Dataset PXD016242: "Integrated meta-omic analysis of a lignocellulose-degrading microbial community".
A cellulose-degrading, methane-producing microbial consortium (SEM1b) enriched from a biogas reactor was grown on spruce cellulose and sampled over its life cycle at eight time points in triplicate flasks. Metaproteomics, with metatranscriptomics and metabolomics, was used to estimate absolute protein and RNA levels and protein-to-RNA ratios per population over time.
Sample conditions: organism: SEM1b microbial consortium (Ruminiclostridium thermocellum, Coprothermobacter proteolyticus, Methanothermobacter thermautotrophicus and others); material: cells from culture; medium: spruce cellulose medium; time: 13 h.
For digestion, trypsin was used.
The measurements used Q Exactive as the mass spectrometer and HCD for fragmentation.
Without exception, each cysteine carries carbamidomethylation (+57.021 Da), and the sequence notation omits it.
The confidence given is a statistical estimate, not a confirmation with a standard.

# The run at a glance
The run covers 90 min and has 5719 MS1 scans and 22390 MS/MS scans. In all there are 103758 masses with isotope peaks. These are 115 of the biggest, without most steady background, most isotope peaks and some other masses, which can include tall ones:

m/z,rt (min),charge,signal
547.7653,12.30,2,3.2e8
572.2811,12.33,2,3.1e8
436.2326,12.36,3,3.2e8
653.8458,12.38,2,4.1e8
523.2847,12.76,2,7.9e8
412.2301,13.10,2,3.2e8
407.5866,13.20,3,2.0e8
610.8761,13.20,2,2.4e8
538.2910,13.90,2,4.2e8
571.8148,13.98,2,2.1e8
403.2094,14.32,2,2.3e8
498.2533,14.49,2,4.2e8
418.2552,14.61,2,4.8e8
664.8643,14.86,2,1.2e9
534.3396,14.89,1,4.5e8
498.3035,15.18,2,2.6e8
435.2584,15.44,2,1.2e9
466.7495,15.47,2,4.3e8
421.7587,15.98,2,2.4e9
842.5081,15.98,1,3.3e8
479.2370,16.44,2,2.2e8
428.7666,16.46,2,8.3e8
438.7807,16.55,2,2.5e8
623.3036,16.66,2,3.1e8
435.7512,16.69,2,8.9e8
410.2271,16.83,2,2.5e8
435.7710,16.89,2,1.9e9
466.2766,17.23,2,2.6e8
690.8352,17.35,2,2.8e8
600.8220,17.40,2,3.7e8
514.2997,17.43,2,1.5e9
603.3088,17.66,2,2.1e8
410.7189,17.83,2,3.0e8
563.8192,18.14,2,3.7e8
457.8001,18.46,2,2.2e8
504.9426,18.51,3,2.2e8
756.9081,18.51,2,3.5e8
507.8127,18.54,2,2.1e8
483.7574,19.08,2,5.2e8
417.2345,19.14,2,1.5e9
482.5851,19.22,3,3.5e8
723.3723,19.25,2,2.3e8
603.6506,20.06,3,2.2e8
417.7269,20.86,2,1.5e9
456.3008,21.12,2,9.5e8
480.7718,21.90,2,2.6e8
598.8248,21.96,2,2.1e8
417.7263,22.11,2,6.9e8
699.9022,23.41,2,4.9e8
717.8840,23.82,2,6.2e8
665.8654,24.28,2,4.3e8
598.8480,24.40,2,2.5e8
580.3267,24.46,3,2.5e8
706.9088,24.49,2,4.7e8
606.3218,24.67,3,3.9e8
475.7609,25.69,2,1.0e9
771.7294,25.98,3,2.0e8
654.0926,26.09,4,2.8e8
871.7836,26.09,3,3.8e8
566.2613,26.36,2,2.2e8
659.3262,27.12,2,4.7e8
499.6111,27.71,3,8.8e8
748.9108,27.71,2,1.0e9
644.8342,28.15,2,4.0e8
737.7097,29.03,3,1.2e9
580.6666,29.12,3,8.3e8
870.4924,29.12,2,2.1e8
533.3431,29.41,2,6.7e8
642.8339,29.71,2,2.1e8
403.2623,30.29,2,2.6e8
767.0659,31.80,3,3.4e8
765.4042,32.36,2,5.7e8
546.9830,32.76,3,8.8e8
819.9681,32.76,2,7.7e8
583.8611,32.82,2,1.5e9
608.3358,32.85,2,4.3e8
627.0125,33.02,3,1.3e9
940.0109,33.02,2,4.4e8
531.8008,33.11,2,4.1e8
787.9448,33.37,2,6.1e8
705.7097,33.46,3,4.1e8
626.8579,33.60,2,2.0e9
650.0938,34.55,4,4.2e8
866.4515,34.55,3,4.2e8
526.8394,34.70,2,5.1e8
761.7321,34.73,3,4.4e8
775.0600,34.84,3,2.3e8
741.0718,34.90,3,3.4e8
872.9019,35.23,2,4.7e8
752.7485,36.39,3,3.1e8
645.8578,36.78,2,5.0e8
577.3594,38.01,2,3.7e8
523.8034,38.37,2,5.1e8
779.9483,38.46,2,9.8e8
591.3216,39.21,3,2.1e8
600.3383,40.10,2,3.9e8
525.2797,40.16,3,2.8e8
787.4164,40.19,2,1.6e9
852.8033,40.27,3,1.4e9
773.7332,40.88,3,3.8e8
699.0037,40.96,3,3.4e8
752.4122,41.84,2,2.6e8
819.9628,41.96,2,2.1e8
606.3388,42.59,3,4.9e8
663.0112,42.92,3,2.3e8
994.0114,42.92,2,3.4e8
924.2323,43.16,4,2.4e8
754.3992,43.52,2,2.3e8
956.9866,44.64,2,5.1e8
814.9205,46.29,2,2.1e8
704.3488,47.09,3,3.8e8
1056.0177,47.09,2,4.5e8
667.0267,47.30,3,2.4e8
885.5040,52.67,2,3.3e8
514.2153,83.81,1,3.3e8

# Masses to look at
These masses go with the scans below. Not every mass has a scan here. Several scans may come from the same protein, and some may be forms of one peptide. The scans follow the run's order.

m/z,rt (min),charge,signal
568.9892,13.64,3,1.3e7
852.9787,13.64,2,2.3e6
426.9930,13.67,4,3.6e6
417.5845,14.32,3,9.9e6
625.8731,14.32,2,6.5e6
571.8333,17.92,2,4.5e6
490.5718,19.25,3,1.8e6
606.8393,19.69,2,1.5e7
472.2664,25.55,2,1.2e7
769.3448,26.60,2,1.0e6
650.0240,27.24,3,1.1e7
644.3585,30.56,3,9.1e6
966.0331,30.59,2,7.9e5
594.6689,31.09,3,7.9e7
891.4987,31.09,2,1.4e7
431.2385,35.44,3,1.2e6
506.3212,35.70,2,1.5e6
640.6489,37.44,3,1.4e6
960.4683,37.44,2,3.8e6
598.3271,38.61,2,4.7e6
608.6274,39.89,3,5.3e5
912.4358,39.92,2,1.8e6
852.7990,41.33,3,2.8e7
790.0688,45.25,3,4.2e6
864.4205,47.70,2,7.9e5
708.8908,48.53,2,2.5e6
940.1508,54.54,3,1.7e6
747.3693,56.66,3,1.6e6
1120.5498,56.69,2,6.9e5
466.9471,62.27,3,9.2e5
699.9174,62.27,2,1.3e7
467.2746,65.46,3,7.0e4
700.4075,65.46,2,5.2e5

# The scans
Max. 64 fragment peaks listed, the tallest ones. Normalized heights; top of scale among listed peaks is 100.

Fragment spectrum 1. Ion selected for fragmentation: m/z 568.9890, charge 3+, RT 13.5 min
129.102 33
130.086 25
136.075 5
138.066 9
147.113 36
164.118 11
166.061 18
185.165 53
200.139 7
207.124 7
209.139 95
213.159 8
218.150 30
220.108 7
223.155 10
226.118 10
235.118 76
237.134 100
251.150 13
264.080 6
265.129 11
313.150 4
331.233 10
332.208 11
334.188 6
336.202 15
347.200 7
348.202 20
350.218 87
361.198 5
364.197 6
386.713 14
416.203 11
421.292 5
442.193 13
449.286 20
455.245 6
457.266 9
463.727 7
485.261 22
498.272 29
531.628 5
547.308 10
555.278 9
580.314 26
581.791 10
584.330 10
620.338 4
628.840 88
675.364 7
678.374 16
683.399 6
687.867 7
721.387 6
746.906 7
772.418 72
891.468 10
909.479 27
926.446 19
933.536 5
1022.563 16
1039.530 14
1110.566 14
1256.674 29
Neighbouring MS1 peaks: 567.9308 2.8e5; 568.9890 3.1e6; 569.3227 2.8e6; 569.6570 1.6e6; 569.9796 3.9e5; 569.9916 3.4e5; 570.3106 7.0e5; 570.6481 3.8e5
Best match: IVHVPHIHPQSEIAK
Probability: 99%
Source protein: NAD-dependent epimerase/dehydratase (Cthe_2220, A3DHJ3, Acetivibrio thermocellus)
Ions assigned:
y1-H2O	129.102
y1-NH3	130.086
y1	147.113
a2	185.165
y2-H2O	200.139
internal-PH-CO	207.124
internal-VH-CO	209.139
b2	213.159
y2	218.150
internal-HI-CO	223.155
internal-PQ	226.118
internal-PH	235.118
internal-VH	237.134
internal-HI	251.150
internal-PQS	313.150
y3	331.233
b3-H2O	332.208
internal-HVP	334.188
internal-VHV	336.202
internal-PHI	348.202
b3	350.218
y7^2	386.713
a4	421.292
internal-PQSE	442.193
b4	449.286
y8^2	455.245
internal-PHIH	485.261
y13^3	498.272
y5	547.308
internal-PQSEI	555.278
y10^2	580.314
y11^2	628.840
y6	675.364
y12^2	678.374
b6	683.399
b12^2	687.867
y13^2	746.906
y7	772.418
y8-H2O	891.468
y8	909.479
b8	933.536
y9	1022.563
y11	1256.674

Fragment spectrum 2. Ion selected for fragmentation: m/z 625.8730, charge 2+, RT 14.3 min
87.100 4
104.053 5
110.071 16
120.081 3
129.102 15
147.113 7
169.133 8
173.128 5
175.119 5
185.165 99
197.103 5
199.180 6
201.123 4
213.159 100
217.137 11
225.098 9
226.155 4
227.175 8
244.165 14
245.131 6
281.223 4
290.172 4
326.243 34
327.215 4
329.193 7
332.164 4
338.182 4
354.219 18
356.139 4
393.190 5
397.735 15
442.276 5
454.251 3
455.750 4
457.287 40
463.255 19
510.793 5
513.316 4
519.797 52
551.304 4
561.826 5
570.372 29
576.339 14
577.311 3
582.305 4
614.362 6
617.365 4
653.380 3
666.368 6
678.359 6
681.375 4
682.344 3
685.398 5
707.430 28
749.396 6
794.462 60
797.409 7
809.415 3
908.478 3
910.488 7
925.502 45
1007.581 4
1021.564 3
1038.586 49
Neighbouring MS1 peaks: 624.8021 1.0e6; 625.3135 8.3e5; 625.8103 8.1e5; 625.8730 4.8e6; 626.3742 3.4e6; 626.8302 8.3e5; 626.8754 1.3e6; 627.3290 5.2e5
Best match: VILMSHLGRPK
Probability: 99%
Source protein: Phosphoglycerate kinase (pgk, A0A1H3A1R9, Tepidimicrobium xylanilyticum)
Ions assigned:
Imm-M	104.053
Imm-H	110.071
y1-H2O	129.102
y1	147.113
a2	185.165
internal-SH-CO	197.103
internal-IL-CO	199.180
b2	213.159
internal-LM-CO	217.137
internal-SH	225.098
y2-H2O	226.155
internal-IL	227.175
y2	244.165
internal-LM	245.131
b3	326.243
internal-LGR	327.215
internal-LMS	332.164
internal-SHL	338.182
y6^2	354.219
internal-MSH	356.139
b7^2	397.735
y8-H2O^2	454.251
b4	457.287
y8^2	463.255
y9-H2O^2	510.793
y9^2	519.797
y5	570.372
y10^2	576.339
precursor-NH3^2	617.365
a6	653.380
b6	681.375
y6	707.430
b7	794.462
y8-NH3	908.478
y8	925.502
b9	1007.581
y9-NH3	1021.564
y9	1038.586
Probably mixed in: LSGNEATAIAM(ox)R (2+), giving y1 175.119, b2 201.123, y3 393.190, y5 577.311, y6 678.359, y7 749.396

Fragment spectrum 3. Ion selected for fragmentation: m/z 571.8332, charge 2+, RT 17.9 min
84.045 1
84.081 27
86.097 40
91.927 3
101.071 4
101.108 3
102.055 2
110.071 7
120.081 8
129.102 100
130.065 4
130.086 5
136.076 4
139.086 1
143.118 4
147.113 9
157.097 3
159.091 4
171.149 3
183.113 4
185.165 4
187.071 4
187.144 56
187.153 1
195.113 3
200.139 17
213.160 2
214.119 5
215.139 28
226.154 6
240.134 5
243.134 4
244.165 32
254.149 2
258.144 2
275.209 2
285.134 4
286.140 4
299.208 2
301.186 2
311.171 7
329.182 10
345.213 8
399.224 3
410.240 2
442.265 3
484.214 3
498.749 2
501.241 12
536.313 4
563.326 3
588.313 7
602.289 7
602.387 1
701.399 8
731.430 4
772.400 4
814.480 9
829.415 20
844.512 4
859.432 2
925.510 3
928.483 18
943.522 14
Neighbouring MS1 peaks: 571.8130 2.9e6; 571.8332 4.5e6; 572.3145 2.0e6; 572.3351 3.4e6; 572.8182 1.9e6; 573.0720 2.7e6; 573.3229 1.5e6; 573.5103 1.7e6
Best match: AKELLGWTPK
Probability: 99%
Source protein: NAD-dependent epimerase/dehydratase (Cthe_2220, A3DHJ3, Acetivibrio thermocellus)
Ions assigned:
Imm-E-H2O	84.045
Imm-K-NH3	84.081
Imm-L/I	86.097
Imm-K	101.108
Imm-E	102.055
y1-H2O	129.102
y1-NH3	130.086
y1	147.113
Imm-W	159.091
b2-NH3	183.113
b2	200.139
y2-H2O	226.154
y2	244.165
a3	301.186
b3-H2O	311.171
b3	329.182
y3	345.213
b4	442.265
y9^2	536.313
y5	588.313
y6	701.399
y7	814.480
y8-H2O	925.510
y8	943.522

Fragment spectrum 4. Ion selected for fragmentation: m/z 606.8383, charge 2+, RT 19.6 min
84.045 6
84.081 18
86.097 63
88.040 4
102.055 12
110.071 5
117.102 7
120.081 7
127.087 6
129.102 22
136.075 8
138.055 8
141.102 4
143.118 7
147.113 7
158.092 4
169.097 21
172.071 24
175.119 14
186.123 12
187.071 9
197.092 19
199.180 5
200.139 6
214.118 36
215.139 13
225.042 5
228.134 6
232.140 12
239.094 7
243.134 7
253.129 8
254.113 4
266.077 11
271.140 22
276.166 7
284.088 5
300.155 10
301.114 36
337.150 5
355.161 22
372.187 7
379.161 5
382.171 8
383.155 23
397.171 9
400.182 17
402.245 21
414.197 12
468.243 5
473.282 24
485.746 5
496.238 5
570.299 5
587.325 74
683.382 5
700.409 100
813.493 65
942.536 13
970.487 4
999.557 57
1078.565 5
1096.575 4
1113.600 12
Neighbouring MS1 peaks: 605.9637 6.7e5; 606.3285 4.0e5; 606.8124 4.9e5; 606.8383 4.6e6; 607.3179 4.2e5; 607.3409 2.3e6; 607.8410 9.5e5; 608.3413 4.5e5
Best match: VNGEIINAGLGR
Probability: 99%
Source protein: NAD-dependent epimerase/dehydratase (Cthe_2220, A3DHJ3, Acetivibrio thermocellus)
Ions assigned:
Imm-E-H2O	84.045
Imm-L/I	86.097
Imm-E	102.055
y1-NH3	158.092
internal-NG	172.071
y1	175.119
a2	186.123
internal-GE	187.071
b2-NH3	197.092
internal-IN-CO	200.139
b2	214.118
internal-EI-CO	215.139
internal-IN	228.134
y2	232.140
internal-EI	243.134
b3-H2O	253.129
b3-NH3	254.113
b3	271.140
internal-GEI	300.155
internal-NGE	301.114
a4	372.187
b4-H2O	382.171
b4-NH3	383.155
b4	400.182
y4	402.245
internal-NGEI	414.197
y5	473.282
b5-NH3	496.238
y6-NH3	570.299
y6	587.325
y7-NH3	683.382
y7	700.409
y8	813.493
y9	942.536
y10	999.557
y11-NH3	1096.575
y11	1113.600

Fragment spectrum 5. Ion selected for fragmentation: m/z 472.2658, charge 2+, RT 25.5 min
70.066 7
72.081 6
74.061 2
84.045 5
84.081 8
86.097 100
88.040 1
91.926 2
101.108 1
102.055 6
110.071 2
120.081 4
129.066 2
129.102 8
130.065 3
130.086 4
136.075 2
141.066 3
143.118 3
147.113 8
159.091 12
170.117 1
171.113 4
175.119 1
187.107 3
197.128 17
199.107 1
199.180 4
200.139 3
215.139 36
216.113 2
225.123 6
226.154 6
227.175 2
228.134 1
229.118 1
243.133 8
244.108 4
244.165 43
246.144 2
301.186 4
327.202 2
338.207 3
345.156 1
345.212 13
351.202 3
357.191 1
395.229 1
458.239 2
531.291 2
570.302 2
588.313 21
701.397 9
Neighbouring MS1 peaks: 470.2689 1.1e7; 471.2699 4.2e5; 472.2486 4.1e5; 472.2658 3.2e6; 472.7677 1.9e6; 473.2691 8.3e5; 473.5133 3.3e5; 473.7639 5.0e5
Compared with scan 3, the neutral mass is about 199.13 Da lighter. Shared peaks include that scan's y1, y2, y3, y5 and y6. Shifted by that mass: scan 3's b4 to 243.133 (b2 here).
Best match: ELLGWTPK
Probability: 99%
Source protein: NAD-dependent epimerase/dehydratase (Cthe_2220, A3DHJ3, Acetivibrio thermocellus)
Ions assigned:
Imm-P	70.066
Imm-T	74.061
Imm-E-H2O	84.045
Imm-K-NH3	84.081
Imm-L/I	86.097
Imm-K	101.108
a1	102.055
y1-H2O	129.102
y1-NH3	130.086
internal-LG-CO	143.118
y1	147.113
Imm-W	159.091
internal-LG	171.113
internal-TP	199.107
internal-LL-CO	199.180
a2	215.139
internal-GW-CO	216.113
b2-H2O	225.123
y2-H2O	226.154
internal-LL	227.175
b2	243.133
internal-GW	244.108
y2	244.165
y3-H2O	327.202
b3-H2O	338.207
internal-GWT	345.156
y3	345.212
y6^2	351.202
internal-LGW	357.191
b4-H2O	395.229
internal-LGWT	458.239
y4	531.291
y5-H2O	570.302
y5	588.313
y6	701.397

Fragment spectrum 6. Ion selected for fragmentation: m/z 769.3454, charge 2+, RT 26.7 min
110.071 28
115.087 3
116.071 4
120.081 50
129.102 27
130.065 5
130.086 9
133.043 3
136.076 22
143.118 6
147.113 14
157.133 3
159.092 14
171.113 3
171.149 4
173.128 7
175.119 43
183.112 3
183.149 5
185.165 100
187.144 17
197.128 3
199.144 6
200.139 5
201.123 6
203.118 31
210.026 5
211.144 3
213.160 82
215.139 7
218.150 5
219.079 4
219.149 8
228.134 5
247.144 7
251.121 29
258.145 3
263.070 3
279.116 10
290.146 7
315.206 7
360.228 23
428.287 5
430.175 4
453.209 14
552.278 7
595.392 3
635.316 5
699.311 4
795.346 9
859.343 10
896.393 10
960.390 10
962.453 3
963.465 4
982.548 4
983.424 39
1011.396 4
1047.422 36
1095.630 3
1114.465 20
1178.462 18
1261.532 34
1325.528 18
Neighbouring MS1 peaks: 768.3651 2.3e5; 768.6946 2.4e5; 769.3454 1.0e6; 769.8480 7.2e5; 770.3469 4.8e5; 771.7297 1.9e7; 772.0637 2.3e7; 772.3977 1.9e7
Best match: IVFMSTCM(ox)VYDR
Probability: 99%
Source protein: NAD-dependent epimerase/dehydratase (Cthe_2220, A3DHJ3, Acetivibrio thermocellus)
Ions assigned:
Imm-F	120.081
Imm-C(cam)	133.043
Imm-Y	136.076
y1	175.119
a2	185.165
b2	213.160
internal-MS	219.079
internal-VF-CO	219.149
internal-VF	247.144
internal-FM-CO	251.121
internal-FM	279.116
y2	290.146
b3	360.228
y6^2	430.175
y3	453.209
y4	552.278
y5-CH4SO	635.316
y5	699.311
y6-CH4SO	795.346
y6	859.343
y7-CH4SO	896.393
y7	960.390
y8-CH4SO	983.424
y8	1047.422
y9-CH4SO	1114.465
y9	1178.462
y10-CH4SO	1261.532
y10	1325.528

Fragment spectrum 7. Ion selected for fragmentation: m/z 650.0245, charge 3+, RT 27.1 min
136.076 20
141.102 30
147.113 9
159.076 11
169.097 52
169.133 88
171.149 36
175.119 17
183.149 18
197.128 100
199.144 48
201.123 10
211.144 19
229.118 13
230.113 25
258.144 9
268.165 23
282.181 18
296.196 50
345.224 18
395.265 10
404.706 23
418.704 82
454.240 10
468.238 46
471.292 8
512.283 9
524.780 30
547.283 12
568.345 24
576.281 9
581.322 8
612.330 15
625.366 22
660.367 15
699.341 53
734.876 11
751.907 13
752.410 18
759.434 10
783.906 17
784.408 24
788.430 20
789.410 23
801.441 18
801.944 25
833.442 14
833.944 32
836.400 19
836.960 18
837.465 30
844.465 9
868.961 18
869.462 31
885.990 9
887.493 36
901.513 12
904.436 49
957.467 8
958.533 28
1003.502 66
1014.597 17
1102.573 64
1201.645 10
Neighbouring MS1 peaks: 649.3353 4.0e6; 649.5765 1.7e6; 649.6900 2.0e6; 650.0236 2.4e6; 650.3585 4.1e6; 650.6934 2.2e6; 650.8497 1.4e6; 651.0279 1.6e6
Best match: LPAVVIRPFNTYGPM(ox)QK via the M+1 peak
Probability: 80%
Source protein: NAD-dependent epimerase/dehydratase (Cthe_2220, A3DHJ3, Acetivibrio thermocellus), if the peptide is right
Ions assigned:
Imm-Y	136.076
y1	147.113
a2	183.149
b2	211.144
y2-NH3	258.144
b3	282.181
y5-CH4SO	512.283
y5	576.281
y13-CH4SO^2	751.907
y13-CH4SO^2 M+1	752.410
y13^2	783.906
y13^2 M+1	784.408
y14-CH4SO^2	801.441
y14-CH4SO^2 M+1	801.944
y14^2	833.442
y14^2 M+1	833.944
y15-CH4SO^2	836.960
y15-CH4SO^2 M+1	837.465
y15^2	868.961
y15^2 M+1	869.462

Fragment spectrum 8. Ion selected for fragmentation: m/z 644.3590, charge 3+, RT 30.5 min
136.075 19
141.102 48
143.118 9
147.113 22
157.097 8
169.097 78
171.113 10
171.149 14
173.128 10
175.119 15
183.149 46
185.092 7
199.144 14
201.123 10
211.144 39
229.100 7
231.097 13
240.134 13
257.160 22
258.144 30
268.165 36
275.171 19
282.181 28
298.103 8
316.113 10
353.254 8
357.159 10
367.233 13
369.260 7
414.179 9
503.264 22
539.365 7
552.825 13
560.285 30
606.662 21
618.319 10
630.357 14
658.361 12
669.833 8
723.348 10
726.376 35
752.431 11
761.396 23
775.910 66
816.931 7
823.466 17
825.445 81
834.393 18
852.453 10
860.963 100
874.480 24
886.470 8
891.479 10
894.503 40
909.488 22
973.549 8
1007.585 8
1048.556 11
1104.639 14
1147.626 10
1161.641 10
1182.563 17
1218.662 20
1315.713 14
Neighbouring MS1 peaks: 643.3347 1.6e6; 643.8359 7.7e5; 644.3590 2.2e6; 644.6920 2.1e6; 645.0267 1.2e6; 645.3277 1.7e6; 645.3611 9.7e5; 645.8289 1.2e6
Best match: LPAVVIRPFNTYGPMQK
Probability: 99%
Source protein: NAD-dependent epimerase/dehydratase (Cthe_2220, A3DHJ3, Acetivibrio thermocellus)
Ions assigned:
Imm-Y	136.075
internal-PA-CO	141.102
internal-AV-CO	143.118
y1	147.113
internal-PA	169.097
internal-AV	171.113
internal-VV-CO	171.149
a2	183.149
internal-VV	199.144
b2	211.144
internal-PM	229.100
y2-H2O	257.160
y2-NH3	258.144
internal-PAV	268.165
y2	275.171
b3	282.181
internal-PMQ	357.159
internal-PAVV	367.233
internal-VIR	369.260
internal-GPMQ	414.179
y4	503.264
y5	560.285
y16^3	606.662
y11^2	669.833
y6	723.348
y12^2	726.376
y13^2	775.910
y14-NH3^2	816.931
y14^2	825.445
y15-NH3^2	852.453
y15^2	860.963
y16^2	909.488
y10	1182.563

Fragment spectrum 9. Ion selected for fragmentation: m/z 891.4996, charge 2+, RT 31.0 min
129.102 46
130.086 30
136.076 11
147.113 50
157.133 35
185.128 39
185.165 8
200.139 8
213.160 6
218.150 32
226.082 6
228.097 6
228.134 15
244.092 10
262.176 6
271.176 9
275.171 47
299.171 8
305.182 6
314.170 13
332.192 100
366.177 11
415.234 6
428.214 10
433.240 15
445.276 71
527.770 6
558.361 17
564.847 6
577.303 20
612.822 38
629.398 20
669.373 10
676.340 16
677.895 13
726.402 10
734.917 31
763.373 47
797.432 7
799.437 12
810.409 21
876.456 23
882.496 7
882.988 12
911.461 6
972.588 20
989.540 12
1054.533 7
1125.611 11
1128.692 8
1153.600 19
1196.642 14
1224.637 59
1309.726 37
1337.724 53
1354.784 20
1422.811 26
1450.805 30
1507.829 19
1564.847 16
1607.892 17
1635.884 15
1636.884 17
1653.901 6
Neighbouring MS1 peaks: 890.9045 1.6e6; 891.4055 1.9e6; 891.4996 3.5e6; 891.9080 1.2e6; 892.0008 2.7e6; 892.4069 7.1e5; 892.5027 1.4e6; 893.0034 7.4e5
Best match: ALENPERPFVAILGGAK
Probability: 99%
Source protein: Phosphoglycerate kinase (pgk, A0A1H3A1R9, Tepidimicrobium xylanilyticum)
Ions assigned:
y1-H2O	129.102
y1-NH3	130.086
y1	147.113
a2	157.133
b2	185.128
y2-H2O	200.139
y2	218.150
internal-EN-H2O	226.082
internal-LGG	228.134
internal-EN	244.092
y3	275.171
internal-LGGA	299.171
b3	314.170
y4	332.192
internal-PFVA	415.234
b4	428.214
y5	445.276
b9^2	527.770
y6	558.361
y11^2	564.847
b10^2	577.303
b11^2	612.822
y7	629.398
y13^2	677.895
y14-NH3^2	726.402
y14^2	734.917
y15^2	799.437
b7	810.409
precursor-H2O^2	882.496
precursor-NH3^2	882.988
y10	972.588
b9	1054.533
a10	1125.611
y11	1128.692
b10	1153.600
a11	1196.642
b11	1224.637
a12	1309.726
b12	1337.724
y13	1354.784
a13	1422.811
b13	1450.805
b14	1507.829
b15	1564.847
a16	1607.892
b16	1635.884
b16 M+1	1636.884

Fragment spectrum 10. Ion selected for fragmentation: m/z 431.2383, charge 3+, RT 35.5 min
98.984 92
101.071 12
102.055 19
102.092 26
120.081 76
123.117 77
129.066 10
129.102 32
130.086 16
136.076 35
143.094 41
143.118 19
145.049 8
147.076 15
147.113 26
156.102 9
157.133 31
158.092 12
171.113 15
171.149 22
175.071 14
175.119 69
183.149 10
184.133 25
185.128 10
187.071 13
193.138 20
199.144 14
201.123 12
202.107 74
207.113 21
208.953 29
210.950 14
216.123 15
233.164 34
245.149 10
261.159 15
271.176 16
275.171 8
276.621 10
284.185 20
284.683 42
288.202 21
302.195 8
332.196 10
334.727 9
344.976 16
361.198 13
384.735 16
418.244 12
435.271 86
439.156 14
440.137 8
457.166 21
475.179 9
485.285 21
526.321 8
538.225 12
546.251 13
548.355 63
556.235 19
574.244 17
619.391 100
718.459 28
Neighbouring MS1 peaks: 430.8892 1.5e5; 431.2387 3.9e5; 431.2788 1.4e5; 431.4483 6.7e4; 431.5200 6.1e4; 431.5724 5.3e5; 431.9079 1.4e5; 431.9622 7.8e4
Best match: SSGEGGVVAIFIR
Probability: 99%
Source protein: NAD-dependent epimerase/dehydratase (Cthe_2220, A3DHJ3, Acetivibrio thermocellus)
Ions assigned:
Imm-E	102.055
Imm-F	120.081
a2	147.076
y1-NH3	158.092
b2	175.071
y1	175.119
y2-NH3	271.176
y2	288.202
internal-AIF	332.196
y3-NH3	418.244
y3	435.271
b6-H2O	457.166
b6	475.179
a7	546.251
y4	548.355
b7-H2O	556.235
b7	574.244
y5	619.391
y6	718.459

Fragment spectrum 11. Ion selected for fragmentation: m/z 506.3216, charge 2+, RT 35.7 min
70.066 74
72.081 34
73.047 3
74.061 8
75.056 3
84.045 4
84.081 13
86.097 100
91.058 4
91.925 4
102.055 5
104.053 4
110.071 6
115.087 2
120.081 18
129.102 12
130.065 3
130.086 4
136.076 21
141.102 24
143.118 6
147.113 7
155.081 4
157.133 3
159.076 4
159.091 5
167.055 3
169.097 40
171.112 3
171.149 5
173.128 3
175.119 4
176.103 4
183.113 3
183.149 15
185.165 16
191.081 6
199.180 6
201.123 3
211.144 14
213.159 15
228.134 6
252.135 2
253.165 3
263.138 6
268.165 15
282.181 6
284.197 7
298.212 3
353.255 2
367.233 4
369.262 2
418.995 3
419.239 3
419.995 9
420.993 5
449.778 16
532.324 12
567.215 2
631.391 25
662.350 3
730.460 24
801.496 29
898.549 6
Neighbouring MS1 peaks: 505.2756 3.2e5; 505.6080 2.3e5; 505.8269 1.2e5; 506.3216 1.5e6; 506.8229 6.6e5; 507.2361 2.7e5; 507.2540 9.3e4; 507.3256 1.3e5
Relative to scan 8, the neutral mass is about 919.43 Da lighter. Recurring here: scan 8's b2 and b3. Moved by the same mass, divided by the ion's charge: scan 8's y10 to 263.138 (y2 here), y16^2 to 449.778 (y8^2 here).
Best match: LPAVVIRPF
Probability: 99%
Source protein: NAD-dependent epimerase/dehydratase (Cthe_2220, A3DHJ3, Acetivibrio thermocellus)
Ions assigned:
Imm-P	70.066
Imm-V	72.081
Imm-L/I	86.097
Imm-F	120.081
internal-PA-CO	141.102
internal-AV-CO	143.118
internal-PA	169.097
internal-AV	171.112
a2	183.149
internal-VI-CO	185.165
b2	211.144
internal-VI	213.159
y2	263.138
internal-PAV	268.165
b3	282.181
internal-PAVV	367.233
internal-VIR	369.262
y3	419.239
y8^2	449.778
y4	532.324
y5	631.391
y6	730.460
y7	801.496
y8	898.549

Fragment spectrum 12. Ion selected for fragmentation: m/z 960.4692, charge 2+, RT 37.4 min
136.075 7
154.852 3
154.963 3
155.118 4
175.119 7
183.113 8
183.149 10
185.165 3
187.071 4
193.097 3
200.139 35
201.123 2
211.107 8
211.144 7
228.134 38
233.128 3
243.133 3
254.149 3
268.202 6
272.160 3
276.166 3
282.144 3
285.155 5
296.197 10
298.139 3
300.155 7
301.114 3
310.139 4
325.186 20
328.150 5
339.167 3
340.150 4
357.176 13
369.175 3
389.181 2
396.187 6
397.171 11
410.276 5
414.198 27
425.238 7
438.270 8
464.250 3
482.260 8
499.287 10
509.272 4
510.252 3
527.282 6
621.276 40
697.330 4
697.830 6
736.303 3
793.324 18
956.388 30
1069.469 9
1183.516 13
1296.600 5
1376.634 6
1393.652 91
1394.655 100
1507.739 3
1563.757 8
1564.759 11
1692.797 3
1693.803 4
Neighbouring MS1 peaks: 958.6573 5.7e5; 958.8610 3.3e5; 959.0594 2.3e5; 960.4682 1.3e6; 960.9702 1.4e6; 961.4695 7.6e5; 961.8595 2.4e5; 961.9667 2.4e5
Best match: NLEGLPLNIYGDGCQTR
Probability: 99%
Source protein: NAD-dependent epimerase/dehydratase (Cthe_2220, A3DHJ3, Acetivibrio thermocellus)
Ions assigned:
Imm-Y	136.075
y1	175.119
internal-LP-CO	183.149
internal-EG	187.071
a2	200.139
b2-NH3	211.107
internal-LP	211.144
b2	228.134
internal-LE	243.133
y2	276.166
internal-LEG-H2O	282.144
internal-LEG	300.155
internal-PLN	325.186
b3-H2O	339.167
b3-NH3	340.150
b3	357.176
b4-H2O	396.187
b4-NH3	397.171
b4	414.198
internal-LPLN	438.270
a5	499.287
b5-H2O	509.272
b5-NH3	510.252
b5	527.282
y5	621.276
y12^2	697.330
y12^2 M+1	697.830
y6	736.303
y7	793.324
y8	956.388
y9	1069.469
y10	1183.516
y11	1296.600
y12-NH3	1376.634
y12	1393.652
y12 M+1	1394.655
y14	1563.757
y14 M+1	1564.759
y15	1692.797
y15 M+1	1693.803

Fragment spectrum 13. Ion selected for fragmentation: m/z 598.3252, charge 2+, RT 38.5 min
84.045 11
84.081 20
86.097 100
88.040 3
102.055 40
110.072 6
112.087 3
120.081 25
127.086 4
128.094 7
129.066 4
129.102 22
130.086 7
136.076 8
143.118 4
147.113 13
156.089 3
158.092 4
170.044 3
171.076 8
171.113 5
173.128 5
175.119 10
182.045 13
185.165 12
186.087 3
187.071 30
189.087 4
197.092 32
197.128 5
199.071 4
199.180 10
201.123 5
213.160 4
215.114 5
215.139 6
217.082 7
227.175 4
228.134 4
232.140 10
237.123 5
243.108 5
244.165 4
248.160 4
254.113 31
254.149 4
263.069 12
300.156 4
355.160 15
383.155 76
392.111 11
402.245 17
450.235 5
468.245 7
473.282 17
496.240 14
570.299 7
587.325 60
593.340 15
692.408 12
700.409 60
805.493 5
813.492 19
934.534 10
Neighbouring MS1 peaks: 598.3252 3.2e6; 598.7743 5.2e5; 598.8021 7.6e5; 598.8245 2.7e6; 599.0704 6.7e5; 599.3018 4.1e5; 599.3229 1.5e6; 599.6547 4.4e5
Against scan 4, the neutral mass is about 17.03 Da lighter. Recurring here: scan 4's y1, y2, y4, y5, y6, y7 and y8. Moved by the same mass: that scan's b2 to 197.092, b3 to 254.113, b4 to 383.155.
Best match: VN(-nh3)GEIINAGLGR
Probability: 75%
Source protein: NAD-dependent epimerase/dehydratase (Cthe_2220, A3DHJ3, Acetivibrio thermocellus), if the peptide is right
Ions assigned:
Imm-E-H2O	84.045
Imm-L/I	86.097
Imm-E	102.055
Imm-R-NH3	112.087
internal-AG	129.066
internal-GL-CO	143.118
y1-NH3	158.092
internal-GL	171.113
y1	175.119
internal-NA	186.087
internal-GE	187.071
b2	197.092
internal-II-CO	199.180
y2-NH3	215.114
internal-II	227.175
internal-IN	228.134
y2	232.140
internal-NAG	243.108
b3	254.113
internal-GEI	300.156
a4	355.160
b4	383.155
y4	402.245
a5	468.245
y5	473.282
b5	496.240
y6-NH3	570.299
y6	587.325
y7	700.409
y8	813.492

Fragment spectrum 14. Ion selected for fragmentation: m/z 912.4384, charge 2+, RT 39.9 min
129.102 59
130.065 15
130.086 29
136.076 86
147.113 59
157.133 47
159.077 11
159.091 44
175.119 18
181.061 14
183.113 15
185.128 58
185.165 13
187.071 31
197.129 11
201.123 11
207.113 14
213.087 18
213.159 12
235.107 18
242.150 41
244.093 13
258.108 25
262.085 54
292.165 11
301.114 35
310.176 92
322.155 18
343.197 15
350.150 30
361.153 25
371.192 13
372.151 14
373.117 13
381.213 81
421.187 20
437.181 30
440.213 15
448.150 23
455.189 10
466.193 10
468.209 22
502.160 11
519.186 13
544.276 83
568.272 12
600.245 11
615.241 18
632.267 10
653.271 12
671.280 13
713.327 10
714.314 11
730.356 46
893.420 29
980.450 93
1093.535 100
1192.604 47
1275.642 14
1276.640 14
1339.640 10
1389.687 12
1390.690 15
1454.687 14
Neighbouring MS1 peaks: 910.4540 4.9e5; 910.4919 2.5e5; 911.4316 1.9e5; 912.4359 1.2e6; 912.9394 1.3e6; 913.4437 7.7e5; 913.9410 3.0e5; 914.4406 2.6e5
Best match: IAGENM(ox)VLSYWYAYK
Probability: 99%
Source protein: NAD-dependent epimerase/dehydratase (Cthe_2220, A3DHJ3, Acetivibrio thermocellus)
Ions assigned:
y1-H2O	129.102
y1-NH3	130.086
Imm-Y	136.076
y1	147.113
a2	157.133
internal-GE-CO	159.077
Imm-W	159.091
internal-LS-H2O	183.113
b2	185.128
internal-VL-CO	185.165
internal-GE	187.071
internal-LS	201.123
internal-YA-CO	207.113
internal-VL	213.159
internal-YA	235.107
b3	242.150
internal-EN	244.093
internal-AGE	258.108
internal-NM(ox)	262.085
y2-H2O	292.165
internal-GEN	301.114
y2	310.176
internal-YW-CO	322.155
a4	343.197
internal-YW	350.150
internal-NM(ox)V	361.153
b4	371.192
internal-AGEN	372.151
y3	381.213
internal-WYA	421.187
internal-SYW	437.181
internal-GENM(ox)	448.150
b5-NH3	468.209
y4	544.276
b6-CH4SO	568.272
internal-SYWY	600.245
b6-NH3	615.241
b6	632.267
b7-H2O	713.327
b7-NH3	714.314
y5	730.356
y6	893.420
y7	980.450
y8	1093.535
y9	1192.604
y10-CH4SO	1275.642
y10-CH4SO M+1	1276.640
y10	1339.640
y11-CH4SO	1389.687
y11-CH4SO M+1	1390.690

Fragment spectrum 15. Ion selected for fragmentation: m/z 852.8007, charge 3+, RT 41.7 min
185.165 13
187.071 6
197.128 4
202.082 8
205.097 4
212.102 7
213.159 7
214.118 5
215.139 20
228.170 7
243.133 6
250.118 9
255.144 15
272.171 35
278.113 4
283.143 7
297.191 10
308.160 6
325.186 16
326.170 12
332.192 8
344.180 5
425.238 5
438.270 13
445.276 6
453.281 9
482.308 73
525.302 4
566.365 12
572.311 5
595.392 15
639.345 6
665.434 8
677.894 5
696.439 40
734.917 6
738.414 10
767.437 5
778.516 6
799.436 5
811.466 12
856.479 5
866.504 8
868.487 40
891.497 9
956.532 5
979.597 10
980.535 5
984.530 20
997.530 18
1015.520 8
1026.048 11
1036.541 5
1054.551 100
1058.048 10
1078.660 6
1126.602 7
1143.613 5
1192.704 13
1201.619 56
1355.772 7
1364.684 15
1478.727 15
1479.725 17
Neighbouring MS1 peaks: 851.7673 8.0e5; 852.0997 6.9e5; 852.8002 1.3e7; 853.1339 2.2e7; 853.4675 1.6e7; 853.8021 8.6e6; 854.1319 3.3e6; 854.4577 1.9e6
Relative to scan 9, this peptide measures about 774.40 Da heavier. Shared peaks include scan 9's y4, y5, y13^2, y14^2 and y15^2.
Best match: EISIM(ox)GKALENPERPFVAILGGAK
Probability: 90%
Source protein: Phosphoglycerate kinase (pgk, A0A1H3A1R9, Tepidimicrobium xylanilyticum)
Ions assigned:
a2	215.139
b2	243.133
y4	332.192
b4-H2O	425.238
y9^2	438.270
y5	445.276
y13^2	677.894
y14^2	734.917
y15^2	799.436
y17^2	891.497

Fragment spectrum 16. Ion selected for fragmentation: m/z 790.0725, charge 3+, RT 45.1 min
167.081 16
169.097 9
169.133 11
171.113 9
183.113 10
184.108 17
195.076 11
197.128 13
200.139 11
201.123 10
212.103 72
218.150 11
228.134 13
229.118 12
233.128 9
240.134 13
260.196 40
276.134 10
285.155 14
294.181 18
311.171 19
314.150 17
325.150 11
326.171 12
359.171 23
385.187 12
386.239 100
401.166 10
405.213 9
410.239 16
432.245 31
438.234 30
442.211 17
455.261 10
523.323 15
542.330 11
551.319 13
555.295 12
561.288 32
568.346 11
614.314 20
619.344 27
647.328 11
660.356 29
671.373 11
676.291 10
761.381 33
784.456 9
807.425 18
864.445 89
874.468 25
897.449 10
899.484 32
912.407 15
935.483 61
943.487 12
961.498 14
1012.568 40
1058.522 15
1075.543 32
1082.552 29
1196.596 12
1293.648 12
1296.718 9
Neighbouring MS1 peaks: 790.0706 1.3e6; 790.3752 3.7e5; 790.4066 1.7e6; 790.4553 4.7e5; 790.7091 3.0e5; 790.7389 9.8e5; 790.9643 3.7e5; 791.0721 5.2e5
Best match: KNIEEFLSNPNFAGFVEGDIK
Probability: 90%
Source protein: NAD-dependent epimerase/dehydratase (Cthe_2220, A3DHJ3, Acetivibrio thermocellus)
Ions assigned:
y2	260.196
internal-FAG	276.134
internal-PNF	359.171
internal-VEGD	401.166
y4	432.245
y5	561.288
b5	614.314
y12^2	647.328
y6	660.356
b6	761.381
y7	807.425
y8	864.445
b7	874.468
y9	935.483
b8-H2O	943.487
b8	961.498
b9-NH3	1058.522
b9	1075.543
y10	1082.552
y11	1196.596
y12	1293.648
Probably mixed in: NPVMILGDGM(ox)IGQM(ox)MEPVEFK (3+), giving b2 212.103, y2 294.181, b3 311.171, b4 442.211, b5 555.295, y5 619.344, b9 897.449

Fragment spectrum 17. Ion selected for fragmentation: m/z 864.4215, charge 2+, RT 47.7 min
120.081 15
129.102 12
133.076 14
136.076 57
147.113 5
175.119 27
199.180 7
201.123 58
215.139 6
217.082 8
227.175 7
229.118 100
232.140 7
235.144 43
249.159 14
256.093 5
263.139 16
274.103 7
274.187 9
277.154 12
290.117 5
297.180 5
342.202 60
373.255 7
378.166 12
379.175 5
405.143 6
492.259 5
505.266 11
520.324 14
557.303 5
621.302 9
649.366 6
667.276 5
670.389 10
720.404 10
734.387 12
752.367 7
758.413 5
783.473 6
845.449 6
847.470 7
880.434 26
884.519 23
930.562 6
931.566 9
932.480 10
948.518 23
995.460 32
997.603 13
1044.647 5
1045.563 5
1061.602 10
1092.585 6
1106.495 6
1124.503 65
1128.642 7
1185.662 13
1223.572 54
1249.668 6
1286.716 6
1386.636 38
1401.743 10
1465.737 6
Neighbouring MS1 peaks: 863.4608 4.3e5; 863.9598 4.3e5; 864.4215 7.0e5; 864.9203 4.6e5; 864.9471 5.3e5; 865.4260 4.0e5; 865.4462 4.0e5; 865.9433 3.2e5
Best match: DLLYVEDCAEFVVR
Probability: 99%
Source protein: NAD-dependent epimerase/dehydratase (Cthe_2220, A3DHJ3, Acetivibrio thermocellus)
Ions assigned:
Imm-F	120.081
Imm-Y	136.076
y1	175.119
internal-LL-CO	199.180
a2	201.123
internal-LL	227.175
b2	229.118
internal-LY-CO	249.159
y2	274.187
internal-LY	277.154
b3	342.202
y3	373.255
b4	505.266
y4	520.324
y5	649.366
y6	720.404
y7	880.434
y8	995.460
y9-H2O	1106.495
y9	1124.503
y10	1223.572
y11	1386.636
Probably mixed in: VYDTGMITILEIM(ox)GR (2+), giving y2 232.140, b2 263.139, b3 378.166, y3 379.175, y4 492.259, y5 621.302, b6 667.276, y6 734.387, y7 847.470, y8 948.518, y9 1061.602, y11 1249.668, y13 1465.737

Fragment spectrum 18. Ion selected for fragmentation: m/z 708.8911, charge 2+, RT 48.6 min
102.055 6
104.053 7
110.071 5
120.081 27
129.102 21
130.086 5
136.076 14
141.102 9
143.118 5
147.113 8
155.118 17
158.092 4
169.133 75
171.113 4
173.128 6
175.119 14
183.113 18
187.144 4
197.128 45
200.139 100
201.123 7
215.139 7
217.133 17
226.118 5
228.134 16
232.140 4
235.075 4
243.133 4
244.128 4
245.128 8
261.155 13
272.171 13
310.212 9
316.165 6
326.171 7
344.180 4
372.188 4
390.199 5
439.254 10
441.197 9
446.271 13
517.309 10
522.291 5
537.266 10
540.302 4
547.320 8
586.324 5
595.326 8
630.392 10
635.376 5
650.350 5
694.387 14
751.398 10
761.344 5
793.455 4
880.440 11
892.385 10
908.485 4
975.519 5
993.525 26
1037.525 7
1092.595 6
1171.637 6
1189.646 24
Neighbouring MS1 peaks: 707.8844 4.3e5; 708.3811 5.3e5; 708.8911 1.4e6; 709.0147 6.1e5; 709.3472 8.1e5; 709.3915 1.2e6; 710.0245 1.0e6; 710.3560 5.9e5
Best match: NIPVLETLFENK
Probability: 99%
Source protein: NAD-dependent epimerase/dehydratase (Cthe_2220, A3DHJ3, Acetivibrio thermocellus)
Ions assigned:
Imm-E	102.055
Imm-F	120.081
y1-H2O	129.102
y1-NH3	130.086
y1	147.113
a2	200.139
b2	228.134
y2-NH3	244.128
y2	261.155
internal-IPV	310.212
internal-LET-H2O	326.171
internal-LET	344.180
y3-H2O	372.188
y3	390.199
internal-PVLE	439.254
y4	537.266
internal-PVLET	540.302
y10-H2O^2	586.324
y10^2	595.326
y5	650.350
y6	751.398
y7	880.440
y8-H2O	975.519
y8	993.525
y9	1092.595
y10-H2O	1171.637
y10	1189.646

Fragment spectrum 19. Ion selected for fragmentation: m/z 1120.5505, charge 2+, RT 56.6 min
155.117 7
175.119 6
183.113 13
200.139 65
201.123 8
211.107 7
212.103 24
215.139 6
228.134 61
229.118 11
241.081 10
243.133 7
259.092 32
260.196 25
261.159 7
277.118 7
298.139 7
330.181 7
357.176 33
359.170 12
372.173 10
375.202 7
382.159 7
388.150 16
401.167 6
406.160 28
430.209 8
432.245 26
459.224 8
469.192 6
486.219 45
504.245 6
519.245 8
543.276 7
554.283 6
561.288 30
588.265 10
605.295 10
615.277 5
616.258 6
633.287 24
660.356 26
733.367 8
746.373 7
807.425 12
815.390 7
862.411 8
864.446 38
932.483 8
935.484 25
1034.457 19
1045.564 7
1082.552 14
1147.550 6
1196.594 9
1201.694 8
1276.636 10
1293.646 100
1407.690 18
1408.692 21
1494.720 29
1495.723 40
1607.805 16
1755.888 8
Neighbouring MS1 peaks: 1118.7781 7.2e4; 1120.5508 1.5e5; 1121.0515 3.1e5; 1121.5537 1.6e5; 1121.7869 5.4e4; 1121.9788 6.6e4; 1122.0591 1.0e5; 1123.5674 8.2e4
Compared with scan 16, the neutral mass is about 128.11 Da lighter. Shared peaks include scan 16's y5, y6, y7, y8, y9, y10, y11 and y12. Shifted by that mass: that scan's b6 to 633.287 (b5 here), b7 to 746.373 (b6 here).
Best match: NIEEFLSNPNFAGFVEGDIK
Probability: 99%
Source protein: NAD-dependent epimerase/dehydratase (Cthe_2220, A3DHJ3, Acetivibrio thermocellus)
Ions assigned:
internal-LS-H2O	183.113
a2	200.139
internal-LS	201.123
b2-NH3	211.107
internal-NP	212.103
internal-IE-CO	215.139
b2	228.134
internal-VE	229.118
internal-EE-H2O	241.081
internal-IE	243.133
internal-EE	259.092
y2	260.196
internal-FL	261.159
internal-EF	277.118
b3	357.176
internal-PNF	359.170
internal-IEE	372.173
internal-AGFV	375.202
internal-EEF-H2O	388.150
internal-VEGD	401.167
internal-EEF	406.160
internal-PNFA	430.209
y4	432.245
b4-NH3	469.192
b4	486.219
internal-IEEF	519.245
y5-H2O	543.276
y5	561.288
a5	605.295
b5-H2O	615.277
b5-NH3	616.258
b5	633.287
y6	660.356
b6	746.373
y7	807.425
b7-H2O	815.390
y8	864.446
y9	935.484
y10	1082.552
y11	1196.594
y12	1293.646
y13	1407.690
y13 M+1	1408.692
y14	1494.720
y14 M+1	1495.723
y15	1607.805

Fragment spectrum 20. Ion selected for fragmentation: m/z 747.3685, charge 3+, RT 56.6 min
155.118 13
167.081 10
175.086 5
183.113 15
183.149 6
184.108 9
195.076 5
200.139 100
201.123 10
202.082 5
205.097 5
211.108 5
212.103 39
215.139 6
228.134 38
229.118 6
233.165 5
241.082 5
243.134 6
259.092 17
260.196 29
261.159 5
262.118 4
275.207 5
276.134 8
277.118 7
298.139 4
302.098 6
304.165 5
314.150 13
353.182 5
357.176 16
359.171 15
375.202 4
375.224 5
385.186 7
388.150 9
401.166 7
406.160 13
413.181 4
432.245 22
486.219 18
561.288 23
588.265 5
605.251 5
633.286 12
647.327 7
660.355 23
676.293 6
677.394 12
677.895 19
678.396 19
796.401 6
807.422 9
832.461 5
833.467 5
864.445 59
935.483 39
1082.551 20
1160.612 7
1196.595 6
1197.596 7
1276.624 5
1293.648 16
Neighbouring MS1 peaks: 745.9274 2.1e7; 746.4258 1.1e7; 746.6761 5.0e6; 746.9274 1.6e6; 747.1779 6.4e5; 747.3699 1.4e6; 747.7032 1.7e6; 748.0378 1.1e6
The same neutral mass as scan 19, in a different charge state and at about the same time. The peaks in common include scan 19's y5, y6, y7, y8, y9, y10, y11 and y12.
Best match: NIEEFLSNPNFAGFVEGDIK
Probability: 99%
Source protein: NAD-dependent epimerase/dehydratase (Cthe_2220, A3DHJ3, Acetivibrio thermocellus)
Ions assigned:
internal-LS-H2O	183.113
internal-NP-CO	184.108
a2	200.139
internal-LS	201.123
internal-SN	202.082
internal-GF	205.097
b2-NH3	211.108
internal-NP	212.103
internal-IE-CO	215.139
b2	228.134
internal-VE	229.118
internal-FL-CO	233.165
internal-EE-H2O	241.082
internal-IE	243.134
internal-EE	259.092
y2	260.196
internal-FL	261.159
internal-NF	262.118
internal-FAG	276.134
internal-EF	277.118
internal-EGD	302.098
internal-GFV	304.165
b3	357.176
internal-PNF	359.171
internal-AGFV	375.202
y3	375.224
internal-EEF-H2O	388.150
internal-VEGD	401.166
internal-EEF	406.160
internal-SNPN	413.181
y4	432.245
b4	486.219
y5	561.288
b5	633.286
y12^2	647.327
y6	660.355
y7	807.422
y8	864.445
y9	935.483
y10	1082.551
y11	1196.595
y11 M+1	1197.596
y12-NH3	1276.624
y12	1293.648

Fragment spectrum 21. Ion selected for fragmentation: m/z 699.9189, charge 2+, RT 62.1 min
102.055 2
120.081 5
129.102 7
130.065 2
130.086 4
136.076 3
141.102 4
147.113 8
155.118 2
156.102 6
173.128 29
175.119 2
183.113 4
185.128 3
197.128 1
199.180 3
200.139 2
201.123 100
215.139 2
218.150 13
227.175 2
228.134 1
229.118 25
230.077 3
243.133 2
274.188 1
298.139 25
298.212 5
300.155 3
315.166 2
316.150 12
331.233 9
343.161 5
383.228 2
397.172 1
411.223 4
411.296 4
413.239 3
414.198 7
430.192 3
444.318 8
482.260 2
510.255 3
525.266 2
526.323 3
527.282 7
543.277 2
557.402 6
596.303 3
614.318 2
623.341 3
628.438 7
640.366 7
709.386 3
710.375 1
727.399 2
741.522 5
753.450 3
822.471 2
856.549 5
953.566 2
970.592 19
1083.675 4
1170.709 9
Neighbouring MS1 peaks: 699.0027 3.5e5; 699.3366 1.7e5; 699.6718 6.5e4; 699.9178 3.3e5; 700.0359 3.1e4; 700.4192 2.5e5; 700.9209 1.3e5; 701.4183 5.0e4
Best match: DISINDLALLIAK
Probability: 90%
Source protein: NAD-dependent epimerase/dehydratase (Cthe_2220, A3DHJ3, Acetivibrio thermocellus)
Ions assigned:
y1-H2O	129.102
y1-NH3	130.086
y1	147.113
internal-LA	185.128
internal-LL-CO	199.180
y2-H2O	200.139
a2	201.123
y2	218.150
internal-LL	227.175
internal-IN	228.134
b2	229.118
internal-ND	230.077
b3-H2O	298.139
internal-LAL	298.212
internal-DLA	300.155
internal-SIN	315.166
b3	316.150
y3	331.233
internal-IND	343.161
b4-H2O	411.223
internal-LALL	411.296
internal-DLAL	413.239
internal-NDLA	414.198
internal-SIND	430.192
y4	444.318
b5-H2O	525.266
b5	543.277
y5	557.402
y6	628.438
y7	741.522
y8	856.549
y9-NH3	953.566
y9	970.592
y10	1083.675
y11	1170.709

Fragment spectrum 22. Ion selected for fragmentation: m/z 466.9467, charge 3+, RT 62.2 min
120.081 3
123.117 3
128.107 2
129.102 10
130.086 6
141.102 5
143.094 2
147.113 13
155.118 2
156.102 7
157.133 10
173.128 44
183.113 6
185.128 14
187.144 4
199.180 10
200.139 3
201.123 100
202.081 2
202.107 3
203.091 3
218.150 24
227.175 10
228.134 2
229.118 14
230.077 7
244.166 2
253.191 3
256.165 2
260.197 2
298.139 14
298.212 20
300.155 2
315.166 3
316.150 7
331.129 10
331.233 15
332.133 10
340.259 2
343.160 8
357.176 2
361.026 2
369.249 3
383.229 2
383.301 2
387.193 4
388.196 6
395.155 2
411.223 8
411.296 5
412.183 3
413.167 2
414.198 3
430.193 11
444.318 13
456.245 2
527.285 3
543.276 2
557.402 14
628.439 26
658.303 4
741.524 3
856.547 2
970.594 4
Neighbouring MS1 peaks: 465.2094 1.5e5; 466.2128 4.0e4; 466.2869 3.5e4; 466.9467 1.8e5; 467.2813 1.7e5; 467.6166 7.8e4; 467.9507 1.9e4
The same neutral mass as scan 21, at another charge and at about the same time. Shared peaks include scan 21's y2, y3, y4, y5, y6, y7, y8 and y9.
Best match: DISINDLALLIAK
Probability: 99%
Source protein: NAD-dependent epimerase/dehydratase (Cthe_2220, A3DHJ3, Acetivibrio thermocellus)
Ions assigned:
y1-H2O	129.102
y1-NH3	130.086
y1	147.113
internal-LA-CO	157.133
internal-LA	185.128
internal-LL-CO	199.180
y2-H2O	200.139
a2	201.123
internal-ND-CO	202.081
y2	218.150
internal-LL	227.175
internal-IN	228.134
b2	229.118
internal-ND	230.077
b3-H2O	298.139
internal-LAL	298.212
internal-DLA	300.155
internal-SIN	315.166
b3	316.150
y3	331.233
internal-LLI	340.259
internal-IND	343.160
b4-H2O	411.223
internal-LALL	411.296
internal-NDLA	414.198
internal-SIND	430.193
y4	444.318
internal-INDL	456.245
b5	543.276
y5	557.402
y6	628.439
b6	658.303
y7	741.524
y8	856.547
y9	970.594

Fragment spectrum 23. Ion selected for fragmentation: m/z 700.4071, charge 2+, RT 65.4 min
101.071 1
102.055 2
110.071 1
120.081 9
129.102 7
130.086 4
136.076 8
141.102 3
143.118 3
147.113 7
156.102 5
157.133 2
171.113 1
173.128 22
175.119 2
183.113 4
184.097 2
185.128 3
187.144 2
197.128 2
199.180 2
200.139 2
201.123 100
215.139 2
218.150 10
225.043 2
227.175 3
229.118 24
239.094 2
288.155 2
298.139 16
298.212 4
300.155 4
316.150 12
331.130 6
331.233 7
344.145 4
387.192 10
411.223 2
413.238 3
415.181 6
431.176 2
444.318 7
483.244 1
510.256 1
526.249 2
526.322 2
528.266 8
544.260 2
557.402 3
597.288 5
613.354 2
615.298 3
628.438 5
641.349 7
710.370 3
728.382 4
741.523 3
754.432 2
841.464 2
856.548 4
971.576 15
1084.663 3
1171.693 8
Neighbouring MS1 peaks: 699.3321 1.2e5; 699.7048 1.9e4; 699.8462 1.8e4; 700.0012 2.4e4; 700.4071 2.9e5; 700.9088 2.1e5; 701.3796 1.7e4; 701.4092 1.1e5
Relative to scan 21, this peptide measures about 0.98 Da heavier. Recurring here: scan 21's y1, y2, y3, y4, y5, y6, y7 and y8. Shifted by that mass: scan 21's b5 to 544.260, y9 to 971.576, y10 to 1084.663, y11 to 1171.693.
Best match: DISIN(deam)DLALLIAK
Probability: 99%
Source protein: NAD-dependent epimerase/dehydratase (Cthe_2220, A3DHJ3, Acetivibrio thermocellus)
Ions assigned:
y1-H2O	129.102
y1-NH3	130.086
y1	147.113
internal-LA-CO	157.133
internal-LA	185.128
internal-LL-CO	199.180
y2-H2O	200.139
a2	201.123
y2	218.150
internal-LL	227.175
b2	229.118
a3	288.155
b3-H2O	298.139
internal-LAL	298.212
internal-DLA	300.155
b3	316.150
y3	331.233
internal-IN(deam)D	344.145
b4-H2O	411.223
internal-DLAL	413.238
internal-N(deam)DLA	415.181
internal-SIN(deam)D	431.176
y4	444.318
b5-H2O	526.249
b5	544.260
y5	557.402
y6	628.438
y7	741.523
y8	856.548
y9	971.576
y10	1084.663
y11	1171.693

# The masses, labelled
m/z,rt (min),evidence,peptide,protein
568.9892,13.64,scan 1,IVHVPHIHPQSEIAK,NAD-dependent epimerase/dehydratase (A3DHJ3)
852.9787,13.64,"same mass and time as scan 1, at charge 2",IVHVPHIHPQSEIAK,NAD-dependent epimerase/dehydratase (A3DHJ3)
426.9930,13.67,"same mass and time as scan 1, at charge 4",IVHVPHIHPQSEIAK,NAD-dependent epimerase/dehydratase (A3DHJ3)
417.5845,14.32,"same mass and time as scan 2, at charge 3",VILMSHLGRPK,pgk
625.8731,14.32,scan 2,VILMSHLGRPK,pgk
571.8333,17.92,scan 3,AKELLGWTPK,NAD-dependent epimerase/dehydratase (A3DHJ3)
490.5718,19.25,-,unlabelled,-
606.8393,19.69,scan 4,VNGEIINAGLGR,NAD-dependent epimerase/dehydratase (A3DHJ3)
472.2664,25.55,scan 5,ELLGWTPK,NAD-dependent epimerase/dehydratase (A3DHJ3)
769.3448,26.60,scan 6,IVFMSTCM(ox)VYDR,NAD-dependent epimerase/dehydratase (A3DHJ3)
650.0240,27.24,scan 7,LPAVVIRPFNTYGPM(ox)QK via the M+1 peak (uncertain),"NAD-dependent epimerase/dehydratase (A3DHJ3), if the peptide is right"
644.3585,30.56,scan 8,LPAVVIRPFNTYGPMQK,NAD-dependent epimerase/dehydratase (A3DHJ3)
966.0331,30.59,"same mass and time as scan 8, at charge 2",LPAVVIRPFNTYGPMQK,NAD-dependent epimerase/dehydratase (A3DHJ3)
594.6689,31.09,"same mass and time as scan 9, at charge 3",ALENPERPFVAILGGAK,pgk
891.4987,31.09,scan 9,ALENPERPFVAILGGAK,pgk
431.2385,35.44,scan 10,SSGEGGVVAIFIR,NAD-dependent epimerase/dehydratase (A3DHJ3)
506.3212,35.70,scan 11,LPAVVIRPF,NAD-dependent epimerase/dehydratase (A3DHJ3)
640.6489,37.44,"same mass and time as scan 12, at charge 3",NLEGLPLNIYGDGCQTR,NAD-dependent epimerase/dehydratase (A3DHJ3)
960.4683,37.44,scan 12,NLEGLPLNIYGDGCQTR,NAD-dependent epimerase/dehydratase (A3DHJ3)
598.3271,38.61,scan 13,VN(-nh3)GEIINAGLGR (uncertain),"NAD-dependent epimerase/dehydratase (A3DHJ3), if the peptide is right"
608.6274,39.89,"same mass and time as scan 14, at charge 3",IAGENM(ox)VLSYWYAYK,NAD-dependent epimerase/dehydratase (A3DHJ3)
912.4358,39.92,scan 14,IAGENM(ox)VLSYWYAYK,NAD-dependent epimerase/dehydratase (A3DHJ3)
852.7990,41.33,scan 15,EISIM(ox)GKALENPERPFVAILGGAK,pgk
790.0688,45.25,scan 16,KNIEEFLSNPNFAGFVEGDIK,NAD-dependent epimerase/dehydratase (A3DHJ3)
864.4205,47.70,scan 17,DLLYVEDCAEFVVR,NAD-dependent epimerase/dehydratase (A3DHJ3)
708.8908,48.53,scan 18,NIPVLETLFENK,NAD-dependent epimerase/dehydratase (A3DHJ3)
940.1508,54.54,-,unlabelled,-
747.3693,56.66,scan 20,NIEEFLSNPNFAGFVEGDIK,NAD-dependent epimerase/dehydratase (A3DHJ3)
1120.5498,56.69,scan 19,NIEEFLSNPNFAGFVEGDIK,NAD-dependent epimerase/dehydratase (A3DHJ3)
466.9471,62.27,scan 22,DISINDLALLIAK,NAD-dependent epimerase/dehydratase (A3DHJ3)
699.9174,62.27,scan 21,DISINDLALLIAK,NAD-dependent epimerase/dehydratase (A3DHJ3)
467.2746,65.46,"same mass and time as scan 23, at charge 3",DISIN(deam)DLALLIAK,NAD-dependent epimerase/dehydratase (A3DHJ3)
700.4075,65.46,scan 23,DISIN(deam)DLALLIAK,NAD-dependent epimerase/dehydratase (A3DHJ3)

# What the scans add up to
- Scans 1, 3, 4, 5, 6, 8, 10, 11, 12, 14, 16, 17, 18, 19, 20, 21, 22 and 23: 15 peptides of NAD-dependent epimerase/dehydratase (Cthe_2220, A3DHJ3, Acetivibrio thermocellus). These scans cover residues 39-71, 116-127, 151-195, 197-227, 234-258, 263-277 and 285-294 of its 314 residues. Scans 7 and 13 may belong here too.
- Scans 2, 9 and 15: 3 peptides of Phosphoglycerate kinase (pgk, A0A1H3A1R9, Tepidimicrobium xylanilyticum). These scans cover residues 56-66 and 178-201 of its 397 residues.